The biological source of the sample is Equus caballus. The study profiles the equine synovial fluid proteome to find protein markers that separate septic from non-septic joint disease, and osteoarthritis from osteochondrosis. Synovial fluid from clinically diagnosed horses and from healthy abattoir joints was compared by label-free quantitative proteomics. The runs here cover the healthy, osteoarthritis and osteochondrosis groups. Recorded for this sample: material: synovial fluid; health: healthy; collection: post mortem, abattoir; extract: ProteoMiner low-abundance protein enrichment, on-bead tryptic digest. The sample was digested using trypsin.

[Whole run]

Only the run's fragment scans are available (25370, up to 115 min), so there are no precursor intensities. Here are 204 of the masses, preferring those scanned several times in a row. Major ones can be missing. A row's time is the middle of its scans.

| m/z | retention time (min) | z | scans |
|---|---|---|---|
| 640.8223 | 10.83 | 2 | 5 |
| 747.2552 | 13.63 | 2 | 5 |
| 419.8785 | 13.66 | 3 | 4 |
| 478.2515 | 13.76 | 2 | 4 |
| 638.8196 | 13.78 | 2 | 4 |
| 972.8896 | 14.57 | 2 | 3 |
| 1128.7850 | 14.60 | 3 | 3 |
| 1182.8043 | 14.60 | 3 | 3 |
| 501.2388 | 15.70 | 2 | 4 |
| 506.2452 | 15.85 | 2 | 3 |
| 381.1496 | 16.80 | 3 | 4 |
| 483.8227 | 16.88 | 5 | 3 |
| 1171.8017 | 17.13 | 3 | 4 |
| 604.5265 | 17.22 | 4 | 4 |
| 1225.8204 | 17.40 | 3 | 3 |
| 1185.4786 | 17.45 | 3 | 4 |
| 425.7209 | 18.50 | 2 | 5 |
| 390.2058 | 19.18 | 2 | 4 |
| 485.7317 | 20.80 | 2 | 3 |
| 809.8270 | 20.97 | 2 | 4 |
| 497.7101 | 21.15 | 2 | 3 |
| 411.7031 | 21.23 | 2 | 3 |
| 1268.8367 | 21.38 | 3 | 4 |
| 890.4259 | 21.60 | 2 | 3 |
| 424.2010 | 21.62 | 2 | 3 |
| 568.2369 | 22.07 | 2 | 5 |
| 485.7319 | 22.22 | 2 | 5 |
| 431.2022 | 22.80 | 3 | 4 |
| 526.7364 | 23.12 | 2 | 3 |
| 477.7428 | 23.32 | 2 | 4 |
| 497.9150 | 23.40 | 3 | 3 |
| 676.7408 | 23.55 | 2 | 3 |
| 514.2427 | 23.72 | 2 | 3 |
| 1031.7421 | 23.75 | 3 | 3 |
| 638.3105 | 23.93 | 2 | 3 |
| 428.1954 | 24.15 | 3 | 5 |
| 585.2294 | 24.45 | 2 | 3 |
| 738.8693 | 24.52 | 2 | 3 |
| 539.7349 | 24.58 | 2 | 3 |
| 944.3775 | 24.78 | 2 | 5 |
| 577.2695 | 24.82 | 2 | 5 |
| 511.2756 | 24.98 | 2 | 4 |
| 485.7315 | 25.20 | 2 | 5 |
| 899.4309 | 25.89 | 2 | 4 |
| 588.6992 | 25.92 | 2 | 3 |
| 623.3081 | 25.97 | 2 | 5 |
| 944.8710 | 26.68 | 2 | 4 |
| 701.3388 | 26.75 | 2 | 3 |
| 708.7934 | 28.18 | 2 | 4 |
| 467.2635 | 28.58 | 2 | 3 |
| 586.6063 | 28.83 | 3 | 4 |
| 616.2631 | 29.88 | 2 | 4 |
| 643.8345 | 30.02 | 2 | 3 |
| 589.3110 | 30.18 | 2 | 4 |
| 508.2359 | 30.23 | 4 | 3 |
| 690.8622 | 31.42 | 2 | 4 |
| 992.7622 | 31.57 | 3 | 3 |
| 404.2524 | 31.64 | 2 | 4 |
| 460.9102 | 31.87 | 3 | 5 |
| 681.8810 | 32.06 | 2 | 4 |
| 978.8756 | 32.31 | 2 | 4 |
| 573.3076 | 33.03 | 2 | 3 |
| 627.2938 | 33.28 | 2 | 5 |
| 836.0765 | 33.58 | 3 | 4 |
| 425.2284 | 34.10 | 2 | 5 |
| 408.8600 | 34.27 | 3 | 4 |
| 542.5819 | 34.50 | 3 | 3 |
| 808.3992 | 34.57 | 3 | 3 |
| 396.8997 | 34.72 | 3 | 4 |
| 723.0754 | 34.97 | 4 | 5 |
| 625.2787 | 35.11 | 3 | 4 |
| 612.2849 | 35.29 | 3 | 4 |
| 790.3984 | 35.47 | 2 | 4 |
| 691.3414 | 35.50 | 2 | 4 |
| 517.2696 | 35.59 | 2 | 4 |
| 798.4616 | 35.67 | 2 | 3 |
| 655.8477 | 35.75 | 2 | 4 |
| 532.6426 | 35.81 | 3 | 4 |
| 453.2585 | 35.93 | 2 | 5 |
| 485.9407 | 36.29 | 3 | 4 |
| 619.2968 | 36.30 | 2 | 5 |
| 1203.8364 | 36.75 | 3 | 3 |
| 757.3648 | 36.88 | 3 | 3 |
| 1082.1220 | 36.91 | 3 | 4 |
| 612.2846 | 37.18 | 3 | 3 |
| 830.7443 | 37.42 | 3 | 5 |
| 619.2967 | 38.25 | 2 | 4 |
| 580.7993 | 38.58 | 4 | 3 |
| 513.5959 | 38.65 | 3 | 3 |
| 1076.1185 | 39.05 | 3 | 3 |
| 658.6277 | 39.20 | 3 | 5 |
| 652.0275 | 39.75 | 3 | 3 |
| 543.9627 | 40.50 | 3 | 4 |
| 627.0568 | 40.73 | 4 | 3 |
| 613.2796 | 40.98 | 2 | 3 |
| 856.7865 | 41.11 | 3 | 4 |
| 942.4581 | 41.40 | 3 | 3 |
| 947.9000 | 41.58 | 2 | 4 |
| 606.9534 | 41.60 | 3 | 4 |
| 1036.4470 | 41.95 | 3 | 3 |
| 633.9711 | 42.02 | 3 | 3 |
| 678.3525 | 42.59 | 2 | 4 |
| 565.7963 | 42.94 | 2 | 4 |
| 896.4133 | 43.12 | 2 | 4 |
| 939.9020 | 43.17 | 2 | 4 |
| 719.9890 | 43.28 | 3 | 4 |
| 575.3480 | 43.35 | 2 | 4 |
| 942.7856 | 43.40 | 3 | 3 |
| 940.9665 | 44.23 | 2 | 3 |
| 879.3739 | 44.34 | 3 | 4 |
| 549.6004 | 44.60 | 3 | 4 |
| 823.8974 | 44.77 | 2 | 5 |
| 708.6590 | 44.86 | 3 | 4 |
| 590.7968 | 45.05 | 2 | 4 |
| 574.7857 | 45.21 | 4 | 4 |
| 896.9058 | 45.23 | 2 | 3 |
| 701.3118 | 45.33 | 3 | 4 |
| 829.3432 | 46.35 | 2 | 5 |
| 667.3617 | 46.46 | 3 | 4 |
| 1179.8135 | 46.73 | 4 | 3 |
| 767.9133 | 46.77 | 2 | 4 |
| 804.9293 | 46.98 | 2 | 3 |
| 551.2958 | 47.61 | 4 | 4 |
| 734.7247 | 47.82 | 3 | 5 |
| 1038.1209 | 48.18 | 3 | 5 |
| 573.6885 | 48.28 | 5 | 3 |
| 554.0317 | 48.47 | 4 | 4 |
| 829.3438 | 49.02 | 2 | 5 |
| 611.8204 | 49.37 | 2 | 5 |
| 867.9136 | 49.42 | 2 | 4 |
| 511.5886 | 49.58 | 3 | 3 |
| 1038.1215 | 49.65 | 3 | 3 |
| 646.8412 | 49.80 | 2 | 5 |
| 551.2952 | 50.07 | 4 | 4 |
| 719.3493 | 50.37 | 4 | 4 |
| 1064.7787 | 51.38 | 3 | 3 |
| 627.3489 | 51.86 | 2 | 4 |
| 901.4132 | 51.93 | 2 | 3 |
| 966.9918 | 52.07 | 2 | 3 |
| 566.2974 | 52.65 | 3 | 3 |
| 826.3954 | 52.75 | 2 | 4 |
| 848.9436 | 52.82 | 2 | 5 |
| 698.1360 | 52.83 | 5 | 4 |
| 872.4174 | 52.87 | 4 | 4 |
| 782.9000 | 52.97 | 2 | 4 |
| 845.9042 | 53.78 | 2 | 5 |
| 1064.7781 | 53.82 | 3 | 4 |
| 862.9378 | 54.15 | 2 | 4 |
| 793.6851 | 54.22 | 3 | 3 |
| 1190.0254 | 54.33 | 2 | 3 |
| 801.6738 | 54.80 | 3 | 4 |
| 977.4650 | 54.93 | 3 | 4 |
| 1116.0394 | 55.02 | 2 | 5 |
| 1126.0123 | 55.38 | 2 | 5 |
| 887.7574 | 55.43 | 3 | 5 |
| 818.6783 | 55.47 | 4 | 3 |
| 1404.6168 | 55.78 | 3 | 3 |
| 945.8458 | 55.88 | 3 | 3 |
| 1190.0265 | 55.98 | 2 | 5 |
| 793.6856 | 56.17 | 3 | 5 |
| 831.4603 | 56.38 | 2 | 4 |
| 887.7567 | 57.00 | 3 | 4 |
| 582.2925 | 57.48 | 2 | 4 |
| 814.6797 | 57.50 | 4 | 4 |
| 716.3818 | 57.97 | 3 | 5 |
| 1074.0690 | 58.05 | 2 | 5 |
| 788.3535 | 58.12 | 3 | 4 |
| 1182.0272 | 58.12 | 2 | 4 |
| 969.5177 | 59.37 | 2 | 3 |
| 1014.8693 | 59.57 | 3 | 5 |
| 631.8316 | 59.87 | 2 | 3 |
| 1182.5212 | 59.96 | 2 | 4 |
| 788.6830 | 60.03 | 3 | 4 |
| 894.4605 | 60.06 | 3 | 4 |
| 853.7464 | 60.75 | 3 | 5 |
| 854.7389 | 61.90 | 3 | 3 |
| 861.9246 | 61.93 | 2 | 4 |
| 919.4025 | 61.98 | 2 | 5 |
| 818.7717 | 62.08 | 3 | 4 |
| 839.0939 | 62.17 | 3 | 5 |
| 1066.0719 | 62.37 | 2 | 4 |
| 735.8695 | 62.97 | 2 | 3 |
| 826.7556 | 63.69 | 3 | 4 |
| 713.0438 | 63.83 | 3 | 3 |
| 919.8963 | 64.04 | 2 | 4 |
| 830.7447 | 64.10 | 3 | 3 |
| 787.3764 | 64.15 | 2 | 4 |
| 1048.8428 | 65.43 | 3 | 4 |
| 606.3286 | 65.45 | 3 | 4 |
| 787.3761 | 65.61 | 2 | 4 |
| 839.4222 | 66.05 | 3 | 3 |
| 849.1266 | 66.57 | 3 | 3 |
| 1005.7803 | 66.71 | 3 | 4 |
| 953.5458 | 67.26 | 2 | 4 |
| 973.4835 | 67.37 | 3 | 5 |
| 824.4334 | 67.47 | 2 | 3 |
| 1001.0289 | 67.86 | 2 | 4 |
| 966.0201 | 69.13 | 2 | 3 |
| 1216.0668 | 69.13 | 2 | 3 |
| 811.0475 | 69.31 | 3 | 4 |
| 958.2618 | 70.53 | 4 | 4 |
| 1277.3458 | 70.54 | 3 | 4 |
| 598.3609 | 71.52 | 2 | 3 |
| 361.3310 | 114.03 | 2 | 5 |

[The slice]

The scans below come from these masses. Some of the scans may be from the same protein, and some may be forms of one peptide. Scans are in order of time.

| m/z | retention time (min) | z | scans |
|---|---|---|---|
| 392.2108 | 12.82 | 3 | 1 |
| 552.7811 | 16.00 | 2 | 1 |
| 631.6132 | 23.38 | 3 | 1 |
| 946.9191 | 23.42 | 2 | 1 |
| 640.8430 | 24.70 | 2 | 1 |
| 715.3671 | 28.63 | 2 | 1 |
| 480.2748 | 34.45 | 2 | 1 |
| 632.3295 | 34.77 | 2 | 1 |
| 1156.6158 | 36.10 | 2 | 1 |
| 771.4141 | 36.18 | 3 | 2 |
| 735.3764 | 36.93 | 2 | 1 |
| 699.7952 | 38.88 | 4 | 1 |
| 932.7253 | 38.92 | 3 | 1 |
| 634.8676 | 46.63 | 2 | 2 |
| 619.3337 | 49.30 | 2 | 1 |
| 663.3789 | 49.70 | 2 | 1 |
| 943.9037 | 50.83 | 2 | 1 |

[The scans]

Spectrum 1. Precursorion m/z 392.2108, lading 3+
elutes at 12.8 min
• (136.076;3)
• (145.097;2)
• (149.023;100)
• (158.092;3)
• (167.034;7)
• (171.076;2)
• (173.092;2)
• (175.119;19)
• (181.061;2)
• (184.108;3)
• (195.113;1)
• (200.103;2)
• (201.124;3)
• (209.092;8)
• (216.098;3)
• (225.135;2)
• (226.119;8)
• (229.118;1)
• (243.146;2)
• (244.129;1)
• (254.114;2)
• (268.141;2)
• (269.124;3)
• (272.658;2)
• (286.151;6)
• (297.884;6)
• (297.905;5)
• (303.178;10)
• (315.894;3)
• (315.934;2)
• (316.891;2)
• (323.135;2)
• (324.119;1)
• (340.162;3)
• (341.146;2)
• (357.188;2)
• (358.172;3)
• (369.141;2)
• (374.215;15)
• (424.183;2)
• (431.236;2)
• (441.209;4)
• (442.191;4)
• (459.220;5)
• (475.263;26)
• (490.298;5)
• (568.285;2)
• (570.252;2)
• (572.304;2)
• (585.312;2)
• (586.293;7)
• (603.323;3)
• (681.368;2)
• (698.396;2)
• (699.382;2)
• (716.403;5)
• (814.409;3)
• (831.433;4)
Sequences that fit: {"TNKDLQTAQR": 0.99}
Protein: Complement C3 (C3, A0A9L0RG95)
Peak labels: 175.119 = y1 | 303.178 = y2 | 374.215 = y3 | 475.263 = y4 | 603.323 = y5 | 716.403 = y6 | 831.433 = y7 | 216.098 = b2 | 459.220 = b4 | 572.304 = b5 | 158.092 = y1-NH3 | 286.151 = y2-NH3 | 357.188 = y3-NH3 | 585.312 = y5-H2O | 586.293 = y5-NH3 | 698.396 = y6-H2O | 699.382 = y6-NH3 | 814.409 = y7-NH3 | 441.209 = b4-H2O | 442.191 = b4-NH3 | 358.172 = internal-NKD

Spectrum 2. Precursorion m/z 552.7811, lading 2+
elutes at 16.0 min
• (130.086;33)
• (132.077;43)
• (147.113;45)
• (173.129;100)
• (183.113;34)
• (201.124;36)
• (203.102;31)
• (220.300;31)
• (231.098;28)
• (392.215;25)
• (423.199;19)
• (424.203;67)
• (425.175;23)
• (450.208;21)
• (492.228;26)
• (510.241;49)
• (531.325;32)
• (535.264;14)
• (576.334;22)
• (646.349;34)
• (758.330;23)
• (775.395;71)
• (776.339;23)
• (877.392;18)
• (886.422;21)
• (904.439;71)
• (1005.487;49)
Sequences that fit: {"VTEEDRLDK": 0.99}
Protein: Complement C3 (C3, A0A9L0RG95)
Peak labels: 147.113 = y1 | 531.325 = y4 | 646.349 = y5 | 775.395 = y6 | 904.439 = y7 | 1005.487 = y8 | 201.124 = b2 | 130.086 = y1-NH3 | 886.422 = y7-H2O | 183.113 = b2-H2O | 173.129 = a2 | 203.102 = internal-TE-CO | 231.098 = internal-TE

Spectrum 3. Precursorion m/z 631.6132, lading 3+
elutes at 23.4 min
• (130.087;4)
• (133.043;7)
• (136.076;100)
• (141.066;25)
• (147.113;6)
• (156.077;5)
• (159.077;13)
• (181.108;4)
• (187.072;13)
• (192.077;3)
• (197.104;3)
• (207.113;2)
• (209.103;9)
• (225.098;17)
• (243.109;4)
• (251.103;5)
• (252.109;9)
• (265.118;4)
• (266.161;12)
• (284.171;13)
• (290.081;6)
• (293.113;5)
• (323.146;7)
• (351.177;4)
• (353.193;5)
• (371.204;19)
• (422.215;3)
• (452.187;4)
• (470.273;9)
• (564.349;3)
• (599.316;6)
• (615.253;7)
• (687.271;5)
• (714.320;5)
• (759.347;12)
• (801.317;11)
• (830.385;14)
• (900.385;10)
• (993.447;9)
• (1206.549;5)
Sequences that fit: {"ADYEAHNVYAC(+57.02)EVSHK": 0.99}
Protein: Ig-like domain-containing protein (A0A3Q2LJM7)
Peak labels: 147.113 = y1 | 284.171 = y2 | 371.204 = y3 | 470.273 = y4 | 599.316 = y5 | 759.347 = y6 | 830.385 = y7 | 993.447 = y8 | 1206.549 = y10 | 187.072 = b2 | 687.271 = b6 | 801.317 = b7 | 900.385 = b8 | 130.087 = y1-NH3 | 266.161 = y2-H2O | 353.193 = y3-H2O | 159.077 = a2 | 181.108 = internal-AH-CO | 197.104 = internal-SH-CO | 209.103 = internal-AH | 225.098 = internal-SH | 252.109 = internal-HN | 265.118 = internal-YE-CO | 290.081 = internal-C(+57.02)E | 293.113 = internal-YE | 323.146 = internal-AHN | 351.177 = internal-HNV | 422.215 = internal-AHNV | 452.187 = internal-EAHN | 133.043 = imm C(cam) | 136.076 = imm Y

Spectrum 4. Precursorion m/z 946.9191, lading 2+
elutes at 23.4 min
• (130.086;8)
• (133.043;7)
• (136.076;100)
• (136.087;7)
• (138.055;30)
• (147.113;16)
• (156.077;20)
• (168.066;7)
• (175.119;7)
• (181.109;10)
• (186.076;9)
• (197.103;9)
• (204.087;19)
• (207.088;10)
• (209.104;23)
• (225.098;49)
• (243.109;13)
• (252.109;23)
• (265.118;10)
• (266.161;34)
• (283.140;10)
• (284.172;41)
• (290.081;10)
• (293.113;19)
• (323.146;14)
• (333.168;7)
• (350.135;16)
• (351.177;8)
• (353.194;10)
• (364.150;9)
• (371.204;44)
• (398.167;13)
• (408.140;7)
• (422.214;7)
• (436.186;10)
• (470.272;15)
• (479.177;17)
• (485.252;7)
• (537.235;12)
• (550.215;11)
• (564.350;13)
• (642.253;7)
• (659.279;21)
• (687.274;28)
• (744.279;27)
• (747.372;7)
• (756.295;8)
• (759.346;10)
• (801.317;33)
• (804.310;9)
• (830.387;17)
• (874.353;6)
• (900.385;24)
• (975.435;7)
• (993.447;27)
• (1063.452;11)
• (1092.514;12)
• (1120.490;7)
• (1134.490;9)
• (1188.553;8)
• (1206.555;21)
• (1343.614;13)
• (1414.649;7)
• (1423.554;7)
The same neutral mass as scan 3, at another charge and at about the same time. Recurring here: scan 3's y1, y2, y3, y4, y6, y7, y8 and y10.
Sequences that fit: {"ADYEAHNVYAC(+57.02)EVSHK": 0.99}
Protein: Ig-like domain-containing protein (A0A3Q2LJM7)
Peak labels: 147.113 = y1 | 284.172 = y2 | 371.204 = y3 | 470.272 = y4 | 759.346 = y6 | 830.387 = y7 | 993.447 = y8 | 1092.514 = y9 | 1206.555 = y10 | 1343.614 = y11 | 1414.649 = y12 | 350.135 = b3 | 479.177 = b4 | 550.215 = b5 | 687.274 = b6 | 801.317 = b7 | 900.385 = b8 | 1063.452 = b9 | 1134.490 = b10 | 1423.554 = b12 | 130.086 = y1-NH3 | 266.161 = y2-H2O | 353.194 = y3-H2O | 975.435 = y8-H2O | 1188.553 = y10-H2O | 659.279 = a6 | 181.109 = internal-AH-CO | 197.103 = internal-SH-CO | 207.088 = internal-SH-H2O | 209.104 = internal-AH | 225.098 = internal-SH | 252.109 = internal-HN | 265.118 = internal-YE-CO | 290.081 = internal-C(+57.02)E | 293.113 = internal-YE | 323.146 = internal-AHN | 351.177 = internal-HNV | 364.150 = internal-YEA | 408.140 = internal-DYE | 422.214 = internal-AHNV | 133.043 = imm C(cam) | 136.076 = imm Y

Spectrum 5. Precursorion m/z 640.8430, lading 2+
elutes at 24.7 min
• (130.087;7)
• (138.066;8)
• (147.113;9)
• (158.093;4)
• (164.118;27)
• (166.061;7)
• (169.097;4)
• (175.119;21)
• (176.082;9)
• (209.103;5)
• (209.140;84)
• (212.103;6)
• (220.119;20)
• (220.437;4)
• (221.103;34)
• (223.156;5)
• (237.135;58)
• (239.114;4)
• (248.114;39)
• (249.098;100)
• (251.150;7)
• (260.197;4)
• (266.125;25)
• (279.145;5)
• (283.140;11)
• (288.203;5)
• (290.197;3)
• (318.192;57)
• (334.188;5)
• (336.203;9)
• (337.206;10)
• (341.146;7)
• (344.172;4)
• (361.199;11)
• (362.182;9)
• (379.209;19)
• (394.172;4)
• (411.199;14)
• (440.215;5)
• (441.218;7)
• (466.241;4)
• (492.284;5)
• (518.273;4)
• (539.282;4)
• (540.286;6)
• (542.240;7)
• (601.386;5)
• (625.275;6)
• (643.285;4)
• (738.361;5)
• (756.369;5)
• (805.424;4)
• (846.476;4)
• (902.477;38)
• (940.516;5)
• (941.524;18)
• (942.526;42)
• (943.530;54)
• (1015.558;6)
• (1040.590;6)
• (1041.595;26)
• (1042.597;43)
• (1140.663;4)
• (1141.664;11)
Sequences that fit: {"QHLPGQQMTLK": 0.99}
Protein: Complement C3 (C3, A0A9L0RG95)
Peak labels: 147.113 = y1 | 260.197 = y2 | 492.284 = y4 | 805.424 = y7 | 902.477 = y8 | 1015.558 = y9 | 266.125 = b2 | 379.209 = b3 | 130.087 = y1-NH3 | 248.114 = b2-H2O | 249.098 = b2-NH3 | 361.199 = b3-H2O | 362.182 = b3-NH3 | 283.140 = internal-PGQ | 411.199 = internal-PGQQ | 542.240 = internal-PGQQM | 643.285 = internal-PGQQMT

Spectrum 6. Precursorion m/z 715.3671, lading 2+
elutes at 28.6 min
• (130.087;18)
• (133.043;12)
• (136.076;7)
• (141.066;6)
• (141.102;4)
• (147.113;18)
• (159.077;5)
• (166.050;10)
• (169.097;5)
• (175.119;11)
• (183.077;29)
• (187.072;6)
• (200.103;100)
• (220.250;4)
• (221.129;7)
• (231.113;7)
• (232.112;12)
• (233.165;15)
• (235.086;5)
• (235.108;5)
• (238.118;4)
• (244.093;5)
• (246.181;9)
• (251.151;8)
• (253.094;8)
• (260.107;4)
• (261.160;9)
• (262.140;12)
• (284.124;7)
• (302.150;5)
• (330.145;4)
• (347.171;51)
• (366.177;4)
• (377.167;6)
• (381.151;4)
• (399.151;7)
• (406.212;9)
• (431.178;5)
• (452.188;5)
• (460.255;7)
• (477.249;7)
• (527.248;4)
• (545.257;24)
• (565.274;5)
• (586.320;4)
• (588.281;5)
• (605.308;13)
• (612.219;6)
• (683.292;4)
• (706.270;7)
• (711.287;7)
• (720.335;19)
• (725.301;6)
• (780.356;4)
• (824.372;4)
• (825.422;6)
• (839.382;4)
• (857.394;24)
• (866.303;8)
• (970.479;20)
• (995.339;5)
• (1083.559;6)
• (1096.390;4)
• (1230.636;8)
Sequences that fit: {"AQFILHDQAC(+57.02)VK": 0.99}
Protein: a variant or close relative of Complement C3 (C3, A0A9L0RG95)
Peak labels: 147.113 = y1 | 246.181 = y2 | 406.212 = y3 | 477.249 = y4 | 605.308 = y5 | 720.335 = y6 | 857.394 = y7 | 970.479 = y8 | 1083.559 = y9 | 1230.636 = y10 | 200.103 = b2 | 347.171 = b3 | 460.255 = b4 | 825.422 = b7 | 130.087 = y1-NH3 | 588.281 = y5-NH3 | 839.382 = y7-H2O | 183.077 = b2-NH3 | 330.145 = b3-NH3 | 232.112 = internal-C(+57.02)V-CO | 233.165 = internal-FI-CO | 244.093 = internal-DQ | 251.151 = internal-LH | 253.094 = internal-HD | 260.107 = internal-C(+57.02)V | 261.160 = internal-FI | 366.177 = internal-LHD | 381.151 = internal-HDQ | 452.188 = internal-HDQA | 133.043 = imm C(cam)

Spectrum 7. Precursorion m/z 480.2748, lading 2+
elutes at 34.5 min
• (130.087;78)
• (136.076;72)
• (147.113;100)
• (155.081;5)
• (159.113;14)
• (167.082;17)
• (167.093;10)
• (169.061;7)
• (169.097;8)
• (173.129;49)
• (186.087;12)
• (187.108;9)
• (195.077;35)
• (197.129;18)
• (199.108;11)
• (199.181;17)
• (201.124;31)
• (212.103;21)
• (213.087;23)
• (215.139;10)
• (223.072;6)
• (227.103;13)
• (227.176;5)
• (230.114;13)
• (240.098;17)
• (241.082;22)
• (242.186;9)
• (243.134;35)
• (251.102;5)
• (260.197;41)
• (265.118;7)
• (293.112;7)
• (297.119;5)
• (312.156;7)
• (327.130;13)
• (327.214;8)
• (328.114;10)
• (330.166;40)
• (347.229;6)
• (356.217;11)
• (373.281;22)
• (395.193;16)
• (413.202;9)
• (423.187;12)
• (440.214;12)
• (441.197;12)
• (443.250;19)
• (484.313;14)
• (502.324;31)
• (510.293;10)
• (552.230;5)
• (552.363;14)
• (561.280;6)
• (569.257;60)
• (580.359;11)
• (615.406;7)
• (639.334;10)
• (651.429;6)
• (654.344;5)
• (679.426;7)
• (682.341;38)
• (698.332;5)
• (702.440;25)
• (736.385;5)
Sequences that fit: {"QESLELIK": 0.99}
Protein: Complement C3 (C3, A0A9L0RG95)
Peak labels: 147.113 = y1 | 260.197 = y2 | 373.281 = y3 | 502.324 = y4 | 615.406 = y5 | 702.440 = y6 | 130.087 = y1-NH3 | 242.186 = y2-H2O | 484.313 = y4-H2O | 240.098 = b2-H2O | 241.082 = b2-NH3 | 327.130 = b3-H2O | 328.114 = b3-NH3 | 440.214 = b4-H2O | 441.197 = b4-NH3 | 569.257 = b5-H2O | 682.341 = b6-H2O | 230.114 = a2 | 173.129 = internal-SL-CO | 199.181 = internal-LI-CO | 201.124 = internal-SL | 215.139 = internal-LE-CO | 227.176 = internal-LI | 243.134 = internal-LE | 312.156 = internal-ESL-H2O | 330.166 = internal-ESL | 356.217 = internal-LEL | 443.250 = internal-SLEL

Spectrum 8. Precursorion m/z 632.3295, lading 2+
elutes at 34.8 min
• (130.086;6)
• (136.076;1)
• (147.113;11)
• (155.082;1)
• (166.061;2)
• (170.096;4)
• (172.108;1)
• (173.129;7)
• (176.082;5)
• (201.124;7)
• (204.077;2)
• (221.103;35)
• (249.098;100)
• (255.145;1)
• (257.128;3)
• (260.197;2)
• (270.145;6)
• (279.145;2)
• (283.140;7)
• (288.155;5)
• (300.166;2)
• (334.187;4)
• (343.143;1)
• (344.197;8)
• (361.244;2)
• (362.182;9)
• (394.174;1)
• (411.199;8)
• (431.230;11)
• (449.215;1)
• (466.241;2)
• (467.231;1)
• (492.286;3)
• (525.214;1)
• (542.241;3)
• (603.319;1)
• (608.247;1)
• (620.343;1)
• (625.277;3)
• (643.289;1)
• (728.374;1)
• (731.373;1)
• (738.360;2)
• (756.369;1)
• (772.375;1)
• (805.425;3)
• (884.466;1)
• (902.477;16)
Against scan 5, this peptide measures about 17.03 Da lighter. Recurring here: scan 5's y1, y2, y4, y7 and y8. Moved by the same mass: scan 5's b2 to 249.098, b3 to 362.182.
Sequences that fit: {"(-17.03)-QHLPGQQMTLK": 0.99}
Protein: Complement C3 (C3, A0A9L0RG95)
Peak labels: 147.113 = y1 | 260.197 = y2 | 361.244 = y3 | 492.286 = y4 | 620.343 = y5 | 805.425 = y7 | 902.477 = y8 | 249.098 = b2 | 362.182 = b3 | 772.375 = b7 | 130.086 = y1-NH3 | 603.319 = y5-NH3 | 731.373 = y6-NH3 | 884.466 = y8-H2O | 221.103 = a2 | 334.187 = a3 | 155.082 = internal-PG | 283.140 = internal-PGQ | 411.199 = internal-PGQQ | 542.241 = internal-PGQQM | 643.289 = internal-PGQQMT

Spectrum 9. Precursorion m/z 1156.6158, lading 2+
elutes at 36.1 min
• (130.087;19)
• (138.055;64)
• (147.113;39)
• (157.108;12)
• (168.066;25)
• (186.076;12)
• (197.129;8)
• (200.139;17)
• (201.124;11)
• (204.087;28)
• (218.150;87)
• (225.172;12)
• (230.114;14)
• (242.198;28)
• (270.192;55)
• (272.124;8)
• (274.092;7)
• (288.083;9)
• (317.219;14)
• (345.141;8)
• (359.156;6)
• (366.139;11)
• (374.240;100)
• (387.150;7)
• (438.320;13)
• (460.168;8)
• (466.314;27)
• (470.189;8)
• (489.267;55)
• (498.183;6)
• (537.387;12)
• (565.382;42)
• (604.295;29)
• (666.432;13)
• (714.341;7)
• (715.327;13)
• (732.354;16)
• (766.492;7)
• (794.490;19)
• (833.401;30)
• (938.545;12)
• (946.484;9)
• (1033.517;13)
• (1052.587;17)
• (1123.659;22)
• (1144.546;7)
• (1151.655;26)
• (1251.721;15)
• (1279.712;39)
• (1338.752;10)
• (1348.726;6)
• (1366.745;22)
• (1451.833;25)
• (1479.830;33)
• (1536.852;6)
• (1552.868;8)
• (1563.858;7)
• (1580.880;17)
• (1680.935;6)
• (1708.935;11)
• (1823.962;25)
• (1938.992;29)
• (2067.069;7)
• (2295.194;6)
Sequences that fit: {"RIPVVTQGSNVQSLTQDDGVAK": 0.99}
Protein: Complement C3 (C3, A0A9L0RG95)
Peak labels: 147.113 = y1 | 218.150 = y2 | 317.219 = y3 | 374.240 = y4 | 489.267 = y5 | 604.295 = y6 | 732.354 = y7 | 833.401 = y8 | 946.484 = y9 | 1033.517 = y10 | 270.192 = b2 | 466.314 = b4 | 565.382 = b5 | 666.432 = b6 | 794.490 = b7 | 938.545 = b9 | 1052.587 = b10 | 1151.655 = b11 | 1279.712 = b12 | 1366.745 = b13 | 1479.830 = b14 | 1580.880 = b15 | 1708.935 = b16 | 1823.962 = b17 | 1938.992 = b18 | 130.087 = y1-NH3 | 200.139 = y2-H2O | 201.124 = y2-NH3 | 714.341 = y7-H2O | 715.327 = y7-NH3 | 1144.546 = y11-NH3 | 1348.726 = b13-H2O | 1563.858 = b15-NH3 | 242.198 = a2 | 438.320 = a4 | 537.387 = a5 | 766.492 = a7 | 1123.659 = a11 | 1251.721 = a12 | 1338.752 = a13 | 1451.833 = a14 | 1680.935 = a16 | 197.129 = internal-PV | 230.114 = internal-TQ | 272.124 = internal-DGV | 288.083 = internal-DDG | 345.141 = internal-TQD | 387.150 = internal-DDGV | 460.168 = internal-TQDD

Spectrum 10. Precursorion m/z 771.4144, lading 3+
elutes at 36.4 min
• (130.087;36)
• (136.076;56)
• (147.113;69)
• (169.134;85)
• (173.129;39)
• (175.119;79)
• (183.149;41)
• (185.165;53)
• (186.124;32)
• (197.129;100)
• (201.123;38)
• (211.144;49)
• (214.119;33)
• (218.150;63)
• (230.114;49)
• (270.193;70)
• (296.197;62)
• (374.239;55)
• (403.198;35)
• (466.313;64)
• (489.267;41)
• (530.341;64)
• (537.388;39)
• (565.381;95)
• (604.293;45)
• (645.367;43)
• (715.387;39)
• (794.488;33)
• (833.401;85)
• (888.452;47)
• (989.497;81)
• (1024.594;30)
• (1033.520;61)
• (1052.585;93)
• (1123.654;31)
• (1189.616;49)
Same neutral mass as scan 9, in a different charge state and at about the same time. The peaks in common include that scan's b10, y1, y2, y4, y5, y6, y8 and y10.
Sequences that fit: {"RIPVVTQGSNVQSLTQDDGVAK": 0.99}
Protein: Complement C3 (C3, A0A9L0RG95)
Peak labels: 147.113 = y1 | 218.150 = y2 | 374.239 = y4 | 489.267 = y5 | 604.293 = y6 | 833.401 = y8 | 1033.520 = y10 | 270.193 = b2 | 466.313 = b4 | 565.381 = b5 | 794.488 = b7 | 1052.585 = b10 | 130.087 = y1-NH3 | 201.123 = y2-NH3 | 175.119 = b3-H2O²⁺ | 989.497 = b19-H2O²⁺ | 537.388 = a5 | 1024.594 = a10 | 169.134 = internal-PV-CO | 183.149 = internal-IP-CO | 186.124 = internal-NV-CO | 197.129 = internal-PV | 211.144 = internal-IP | 214.119 = internal-NV | 230.114 = internal-TQ | 296.197 = internal-PVV

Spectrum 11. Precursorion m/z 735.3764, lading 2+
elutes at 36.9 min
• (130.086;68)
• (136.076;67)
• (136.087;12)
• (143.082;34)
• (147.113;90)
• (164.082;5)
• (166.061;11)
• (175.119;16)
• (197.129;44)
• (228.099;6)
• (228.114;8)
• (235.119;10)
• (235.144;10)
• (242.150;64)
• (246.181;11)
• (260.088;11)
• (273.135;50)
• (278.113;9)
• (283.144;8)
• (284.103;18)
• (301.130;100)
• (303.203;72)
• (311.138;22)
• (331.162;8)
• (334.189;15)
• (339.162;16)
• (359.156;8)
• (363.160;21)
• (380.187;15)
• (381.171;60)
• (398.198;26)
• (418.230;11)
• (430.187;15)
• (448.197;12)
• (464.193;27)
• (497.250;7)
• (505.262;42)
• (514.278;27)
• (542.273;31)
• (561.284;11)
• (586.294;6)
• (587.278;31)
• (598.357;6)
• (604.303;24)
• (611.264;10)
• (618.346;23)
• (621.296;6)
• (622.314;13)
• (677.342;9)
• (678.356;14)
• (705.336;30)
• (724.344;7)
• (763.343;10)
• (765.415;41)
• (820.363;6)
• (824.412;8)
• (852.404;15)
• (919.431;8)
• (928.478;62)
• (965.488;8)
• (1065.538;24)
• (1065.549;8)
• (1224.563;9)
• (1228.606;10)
Sequences that fit: {"AAVYHYFISDGVK": 0.99}
Protein: Complement C3 (C3, A0A9L0RG95)
Peak labels: 147.113 = y1 | 246.181 = y2 | 303.203 = y3 | 418.230 = y4 | 505.262 = y5 | 618.346 = y6 | 765.415 = y7 | 928.478 = y8 | 1065.538 = y9 | 1228.606 = y10 | 143.082 = b2 | 242.150 = b3 | 542.273 = b5 | 705.336 = b6 | 852.404 = b7 | 965.488 = b8 | 1224.563 = b11 | 130.086 = y1-NH3 | 514.278 = a5 | 677.342 = a6 | 824.412 = a7 | 260.088 = internal-SDG | 273.135 = internal-YH-CO | 283.144 = internal-YF-CO | 301.130 = internal-YH | 311.138 = internal-YF | 359.156 = internal-SDGV | 448.197 = internal-HYF | 464.193 = internal-YHY | 561.284 = internal-HYFI | 611.264 = internal-YHYF | 136.076 = imm Y

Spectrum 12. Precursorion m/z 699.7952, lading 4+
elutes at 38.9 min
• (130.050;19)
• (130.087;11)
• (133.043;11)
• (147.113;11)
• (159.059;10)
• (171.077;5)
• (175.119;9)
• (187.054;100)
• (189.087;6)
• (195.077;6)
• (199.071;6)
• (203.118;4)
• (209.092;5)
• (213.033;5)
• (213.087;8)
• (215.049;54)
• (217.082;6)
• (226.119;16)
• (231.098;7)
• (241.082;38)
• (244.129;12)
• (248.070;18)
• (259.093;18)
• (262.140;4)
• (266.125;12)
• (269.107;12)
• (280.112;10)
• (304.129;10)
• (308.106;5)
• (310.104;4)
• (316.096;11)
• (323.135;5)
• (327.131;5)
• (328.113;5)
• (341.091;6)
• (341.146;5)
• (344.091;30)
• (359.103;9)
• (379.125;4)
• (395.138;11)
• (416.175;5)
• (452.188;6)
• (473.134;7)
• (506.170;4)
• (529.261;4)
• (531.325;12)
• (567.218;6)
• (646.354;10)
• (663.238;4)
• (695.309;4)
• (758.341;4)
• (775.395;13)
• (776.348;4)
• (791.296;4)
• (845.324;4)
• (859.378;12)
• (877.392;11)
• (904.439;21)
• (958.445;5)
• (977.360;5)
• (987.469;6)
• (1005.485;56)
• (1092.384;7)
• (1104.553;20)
Relative to scan 2, this peptide measures about 1691.60 Da heavier. Shared peaks include scan 2's y1, y4, y5, y6, y7 and y8.
Sequences that fit: {"C(+39.99)AEESC(+57.02)FMHQADDKVTEEDRLDK": 0.75}
Protein: Complement C3 (C3, A0A9L0RG95), if the peptide is right
Peak labels: 147.113 = y1 | 262.140 = y2 | 531.325 = y4 | 646.354 = y5 | 775.395 = y6 | 904.439 = y7 | 1005.485 = y8 | 1104.553 = y9 | 215.049 = b2 | 344.091 = b3 | 473.134 = b4 | 130.087 = y1-NH3 | 244.129 = y2-H2O | 987.469 = y8-H2O | 187.054 = a2 | 316.096 = a3 | 189.087 = internal-ES-CO | 199.071 = internal-ES-H2O | 213.087 = internal-TE-H2O | 217.082 = internal-ES | 231.098 = internal-TE | 241.082 = internal-EE-H2O | 248.070 = internal-SC(+57.02) | 259.093 = internal-EE | 266.125 = internal-HQ | 269.107 = internal-MH | 280.112 = internal-C(+57.02)F-CO | 308.106 = internal-C(+57.02)F | 395.138 = internal-SC(+57.02)F | 416.175 = internal-FMH | 452.188 = internal-HQAD | 133.043 = imm C(cam)

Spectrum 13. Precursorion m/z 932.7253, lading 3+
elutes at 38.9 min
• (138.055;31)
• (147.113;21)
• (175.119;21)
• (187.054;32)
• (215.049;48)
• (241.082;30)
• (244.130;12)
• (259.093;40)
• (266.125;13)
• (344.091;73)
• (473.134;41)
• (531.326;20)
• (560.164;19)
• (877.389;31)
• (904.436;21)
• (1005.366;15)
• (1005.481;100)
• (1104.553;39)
Sequences that fit: {"C(+39.99)AEESC(+57.02)FMHQADDKVTEEDRLDK": 0.40}
Protein: Complement C3 (C3, A0A9L0RG95), if the peptide is right
Peak labels: 147.113 = y1 | 531.326 = y4 | 904.436 = y7 | 1005.481 = y8 | 1104.553 = y9 | 215.049 = b2 | 344.091 = b3 | 473.134 = b4 | 560.164 = b5 | 244.130 = y2-H2O | 187.054 = a2 | 241.082 = internal-EE-H2O | 259.093 = internal-EE | 266.125 = internal-HQ

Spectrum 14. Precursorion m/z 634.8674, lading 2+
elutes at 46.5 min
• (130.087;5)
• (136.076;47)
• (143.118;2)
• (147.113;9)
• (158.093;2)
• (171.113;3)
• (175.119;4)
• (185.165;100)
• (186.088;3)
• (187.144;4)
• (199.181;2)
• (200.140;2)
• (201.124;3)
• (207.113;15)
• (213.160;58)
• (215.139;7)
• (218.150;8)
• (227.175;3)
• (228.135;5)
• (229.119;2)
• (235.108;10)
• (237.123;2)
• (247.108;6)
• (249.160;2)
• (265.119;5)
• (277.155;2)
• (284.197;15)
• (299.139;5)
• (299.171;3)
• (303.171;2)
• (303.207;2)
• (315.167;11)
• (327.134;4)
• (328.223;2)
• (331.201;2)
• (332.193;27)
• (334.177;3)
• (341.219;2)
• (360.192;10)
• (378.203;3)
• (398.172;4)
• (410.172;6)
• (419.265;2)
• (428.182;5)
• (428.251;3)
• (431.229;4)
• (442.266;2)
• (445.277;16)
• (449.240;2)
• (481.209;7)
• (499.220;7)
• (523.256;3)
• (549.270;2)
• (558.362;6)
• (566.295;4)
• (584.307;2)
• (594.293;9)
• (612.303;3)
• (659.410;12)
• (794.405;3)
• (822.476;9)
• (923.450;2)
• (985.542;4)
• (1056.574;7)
Sequences that fit: {"LVAYYTLINAK": 0.99}
Protein: Complement C3 (C3, A0A9L0RG95)
Peak labels: 147.113 = y1 | 218.150 = y2 | 332.193 = y3 | 445.277 = y4 | 558.362 = y5 | 659.410 = y6 | 822.476 = y7 | 985.542 = y8 | 1056.574 = y9 | 213.160 = b2 | 284.197 = b3 | 130.087 = y1-NH3 | 200.140 = y2-H2O | 201.124 = y2-NH3 | 315.167 = y3-NH3 | 428.251 = y4-NH3 | 185.165 = a2 | 143.118 = internal-VA-CO | 158.093 = internal-NA-CO | 171.113 = internal-VA | 186.088 = internal-NA | 187.144 = internal-TL-CO | 199.181 = internal-LI-CO | 207.113 = internal-AY-CO | 215.139 = internal-TL | 227.175 = internal-LI | 228.135 = internal-IN | 235.108 = internal-AY | 237.123 = internal-YT-CO | 247.108 = internal-YT-H2O | 265.119 = internal-YT | 299.139 = internal-YY-CO | 299.171 = internal-INA | 327.134 = internal-YY | 328.223 = internal-TLI | 334.177 = internal-VAY | 341.219 = internal-LIN | 360.192 = internal-YTL-H2O | 378.203 = internal-YTL | 398.172 = internal-AYY | 410.172 = internal-YYT-H2O | 428.182 = internal-YYT | 442.266 = internal-TLIN | 499.220 = internal-AYYT | 136.076 = imm Y

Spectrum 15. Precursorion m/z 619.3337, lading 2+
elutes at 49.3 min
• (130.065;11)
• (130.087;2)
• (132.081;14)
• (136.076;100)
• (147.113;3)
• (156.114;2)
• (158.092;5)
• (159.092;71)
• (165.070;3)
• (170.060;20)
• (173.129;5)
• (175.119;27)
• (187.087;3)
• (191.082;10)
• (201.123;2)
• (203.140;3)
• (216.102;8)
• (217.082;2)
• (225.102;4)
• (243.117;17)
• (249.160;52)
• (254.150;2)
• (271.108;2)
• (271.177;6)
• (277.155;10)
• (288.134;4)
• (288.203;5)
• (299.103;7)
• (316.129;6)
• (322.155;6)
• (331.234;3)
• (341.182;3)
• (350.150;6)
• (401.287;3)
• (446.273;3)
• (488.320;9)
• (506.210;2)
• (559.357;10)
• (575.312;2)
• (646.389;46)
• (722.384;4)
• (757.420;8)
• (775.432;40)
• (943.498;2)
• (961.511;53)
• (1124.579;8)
Sequences that fit: {"IYWESASLLR": 0.99}
Protein: Complement C3 (C3, A0A9L0RG95)
Peak labels: 175.119 = y1 | 288.203 = y2 | 401.287 = y3 | 488.320 = y4 | 559.357 = y5 | 646.389 = y6 | 775.432 = y7 | 961.511 = y8 | 1124.579 = y9 | 277.155 = b2 | 158.092 = y1-NH3 | 271.177 = y2-NH3 | 757.420 = y7-H2O | 943.498 = y8-H2O | 249.160 = a2 | 173.129 = internal-SL-CO | 201.123 = internal-SL | 217.082 = internal-ES | 288.134 = internal-WE-CO | 316.129 = internal-WE | 322.155 = internal-YW-CO | 350.150 = internal-YW | 136.076 = imm Y | 159.092 = imm W

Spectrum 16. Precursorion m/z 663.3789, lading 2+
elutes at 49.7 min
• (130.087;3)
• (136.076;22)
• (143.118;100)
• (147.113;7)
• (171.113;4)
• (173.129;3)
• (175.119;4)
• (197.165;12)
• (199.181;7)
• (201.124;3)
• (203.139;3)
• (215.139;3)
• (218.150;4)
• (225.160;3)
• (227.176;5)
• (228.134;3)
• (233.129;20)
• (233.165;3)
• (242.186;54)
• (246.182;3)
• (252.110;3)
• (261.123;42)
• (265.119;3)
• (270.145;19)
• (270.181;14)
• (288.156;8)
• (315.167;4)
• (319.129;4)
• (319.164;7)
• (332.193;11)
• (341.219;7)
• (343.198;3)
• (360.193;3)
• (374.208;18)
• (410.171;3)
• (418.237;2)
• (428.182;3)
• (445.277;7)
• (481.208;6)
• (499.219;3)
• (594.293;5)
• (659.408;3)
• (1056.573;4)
Relative to scan 14, the neutral mass is about 57.02 Da heavier. The peaks in common include scan 14's y1, y2, y3, y4, y6 and y9. Shifted by that mass: that scan's b2 to 270.181, b3 to 341.219.
Sequences that fit: {"(+57.02)-LVAYYTLINAK": 0.90}
Protein: Complement C3 (C3, A0A9L0RG95)
Peak labels: 147.113 = y1 | 218.150 = y2 | 332.193 = y3 | 445.277 = y4 | 659.408 = y6 | 1056.573 = y9 | 171.113 = b1 | 270.181 = b2 | 341.219 = b3 | 130.087 = y1-NH3 | 201.124 = y2-NH3 | 315.167 = y3-NH3 | 143.118 = a1 | 242.186 = a2 | 199.181 = internal-LI-CO | 215.139 = internal-TL | 227.176 = internal-LI | 228.134 = internal-IN | 265.119 = internal-YT | 410.171 = internal-YYT-H2O | 428.182 = internal-YYT | 499.219 = internal-AYYT | 136.076 = imm Y

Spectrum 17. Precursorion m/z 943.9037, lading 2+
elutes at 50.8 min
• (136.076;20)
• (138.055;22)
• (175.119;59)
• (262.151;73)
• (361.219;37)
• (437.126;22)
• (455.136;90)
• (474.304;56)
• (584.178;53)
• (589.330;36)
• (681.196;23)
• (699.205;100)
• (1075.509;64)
Sequences that fit: {"SDLDEDIMPEEDIVSR with an aluminium ion in place of three protons (+23.958 Da); the site is not settled": 0.90}
Protein: Complement C3 (C3, A0A9L0RG95)
Peak labels: 175.119 = y1 | 262.151 = y2 | 361.219 = y3 | 474.304 = y4 | 589.330 = y5 | 1075.509 = y9 | 455.136 = b4 | 584.178 = b5 | 699.205 = b6 | 437.126 = b4-H2O | 681.196 = b6-H2O

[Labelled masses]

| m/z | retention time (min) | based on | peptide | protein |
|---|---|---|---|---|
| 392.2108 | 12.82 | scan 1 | TNKDLQTAQR | Complement C3 (A0A9L0RG95) |
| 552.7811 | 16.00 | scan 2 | VTEEDRLDK | Complement C3 (A0A9L0RG95) |
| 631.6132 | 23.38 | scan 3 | ADYEAHNVYAC(+57.02)EVSHK | Ig-like domain-containing protein (A0A3Q2LJM7) |
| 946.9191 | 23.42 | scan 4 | ADYEAHNVYAC(+57.02)EVSHK | Ig-like domain-containing protein (A0A3Q2LJM7) |
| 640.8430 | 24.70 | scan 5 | QHLPGQQMTLK | Complement C3 (A0A9L0RG95) |
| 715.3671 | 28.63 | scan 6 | AQFILHDQAC(+57.02)VK | a variant or close relative of Complement C3 (A0A9L0RG95) |
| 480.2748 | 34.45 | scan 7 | QESLELIK | Complement C3 (A0A9L0RG95) |
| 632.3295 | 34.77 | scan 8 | (-17.03)-QHLPGQQMTLK | Complement C3 (A0A9L0RG95) |
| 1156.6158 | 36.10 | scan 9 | RIPVVTQGSNVQSLTQDDGVAK | Complement C3 (A0A9L0RG95) |
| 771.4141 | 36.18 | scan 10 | RIPVVTQGSNVQSLTQDDGVAK | Complement C3 (A0A9L0RG95) |
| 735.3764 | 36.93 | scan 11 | AAVYHYFISDGVK | Complement C3 (A0A9L0RG95) |
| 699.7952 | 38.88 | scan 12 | C(+39.99)AEESC(+57.02)FMHQADDKVTEEDRLDK (uncertain) | Complement C3 (A0A9L0RG95), if the peptide is right |
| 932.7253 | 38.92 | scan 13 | C(+39.99)AEESC(+57.02)FMHQADDKVTEEDRLDK (only a guess) | Complement C3 (A0A9L0RG95), if the peptide is right |
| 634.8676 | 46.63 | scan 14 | LVAYYTLINAK | Complement C3 (A0A9L0RG95) |
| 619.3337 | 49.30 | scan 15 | IYWESASLLR | Complement C3 (A0A9L0RG95) |
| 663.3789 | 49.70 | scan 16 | (+57.02)-LVAYYTLINAK | Complement C3 (A0A9L0RG95) |
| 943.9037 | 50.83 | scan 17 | SDLDEDIMPEEDIVSR, carrying an aluminium ion in place of three protons (+23.958 Da) at an undetermined site | Complement C3 (A0A9L0RG95) |

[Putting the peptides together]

- Scans 1, 2, 5, 6, 7, 8, 9, 10, 11, 14, 15, 16 and 17: 10 peptides of Complement C3 (C3, A0A9L0RG95) or of its close relatives. Scans 12 and 13 may belong here too.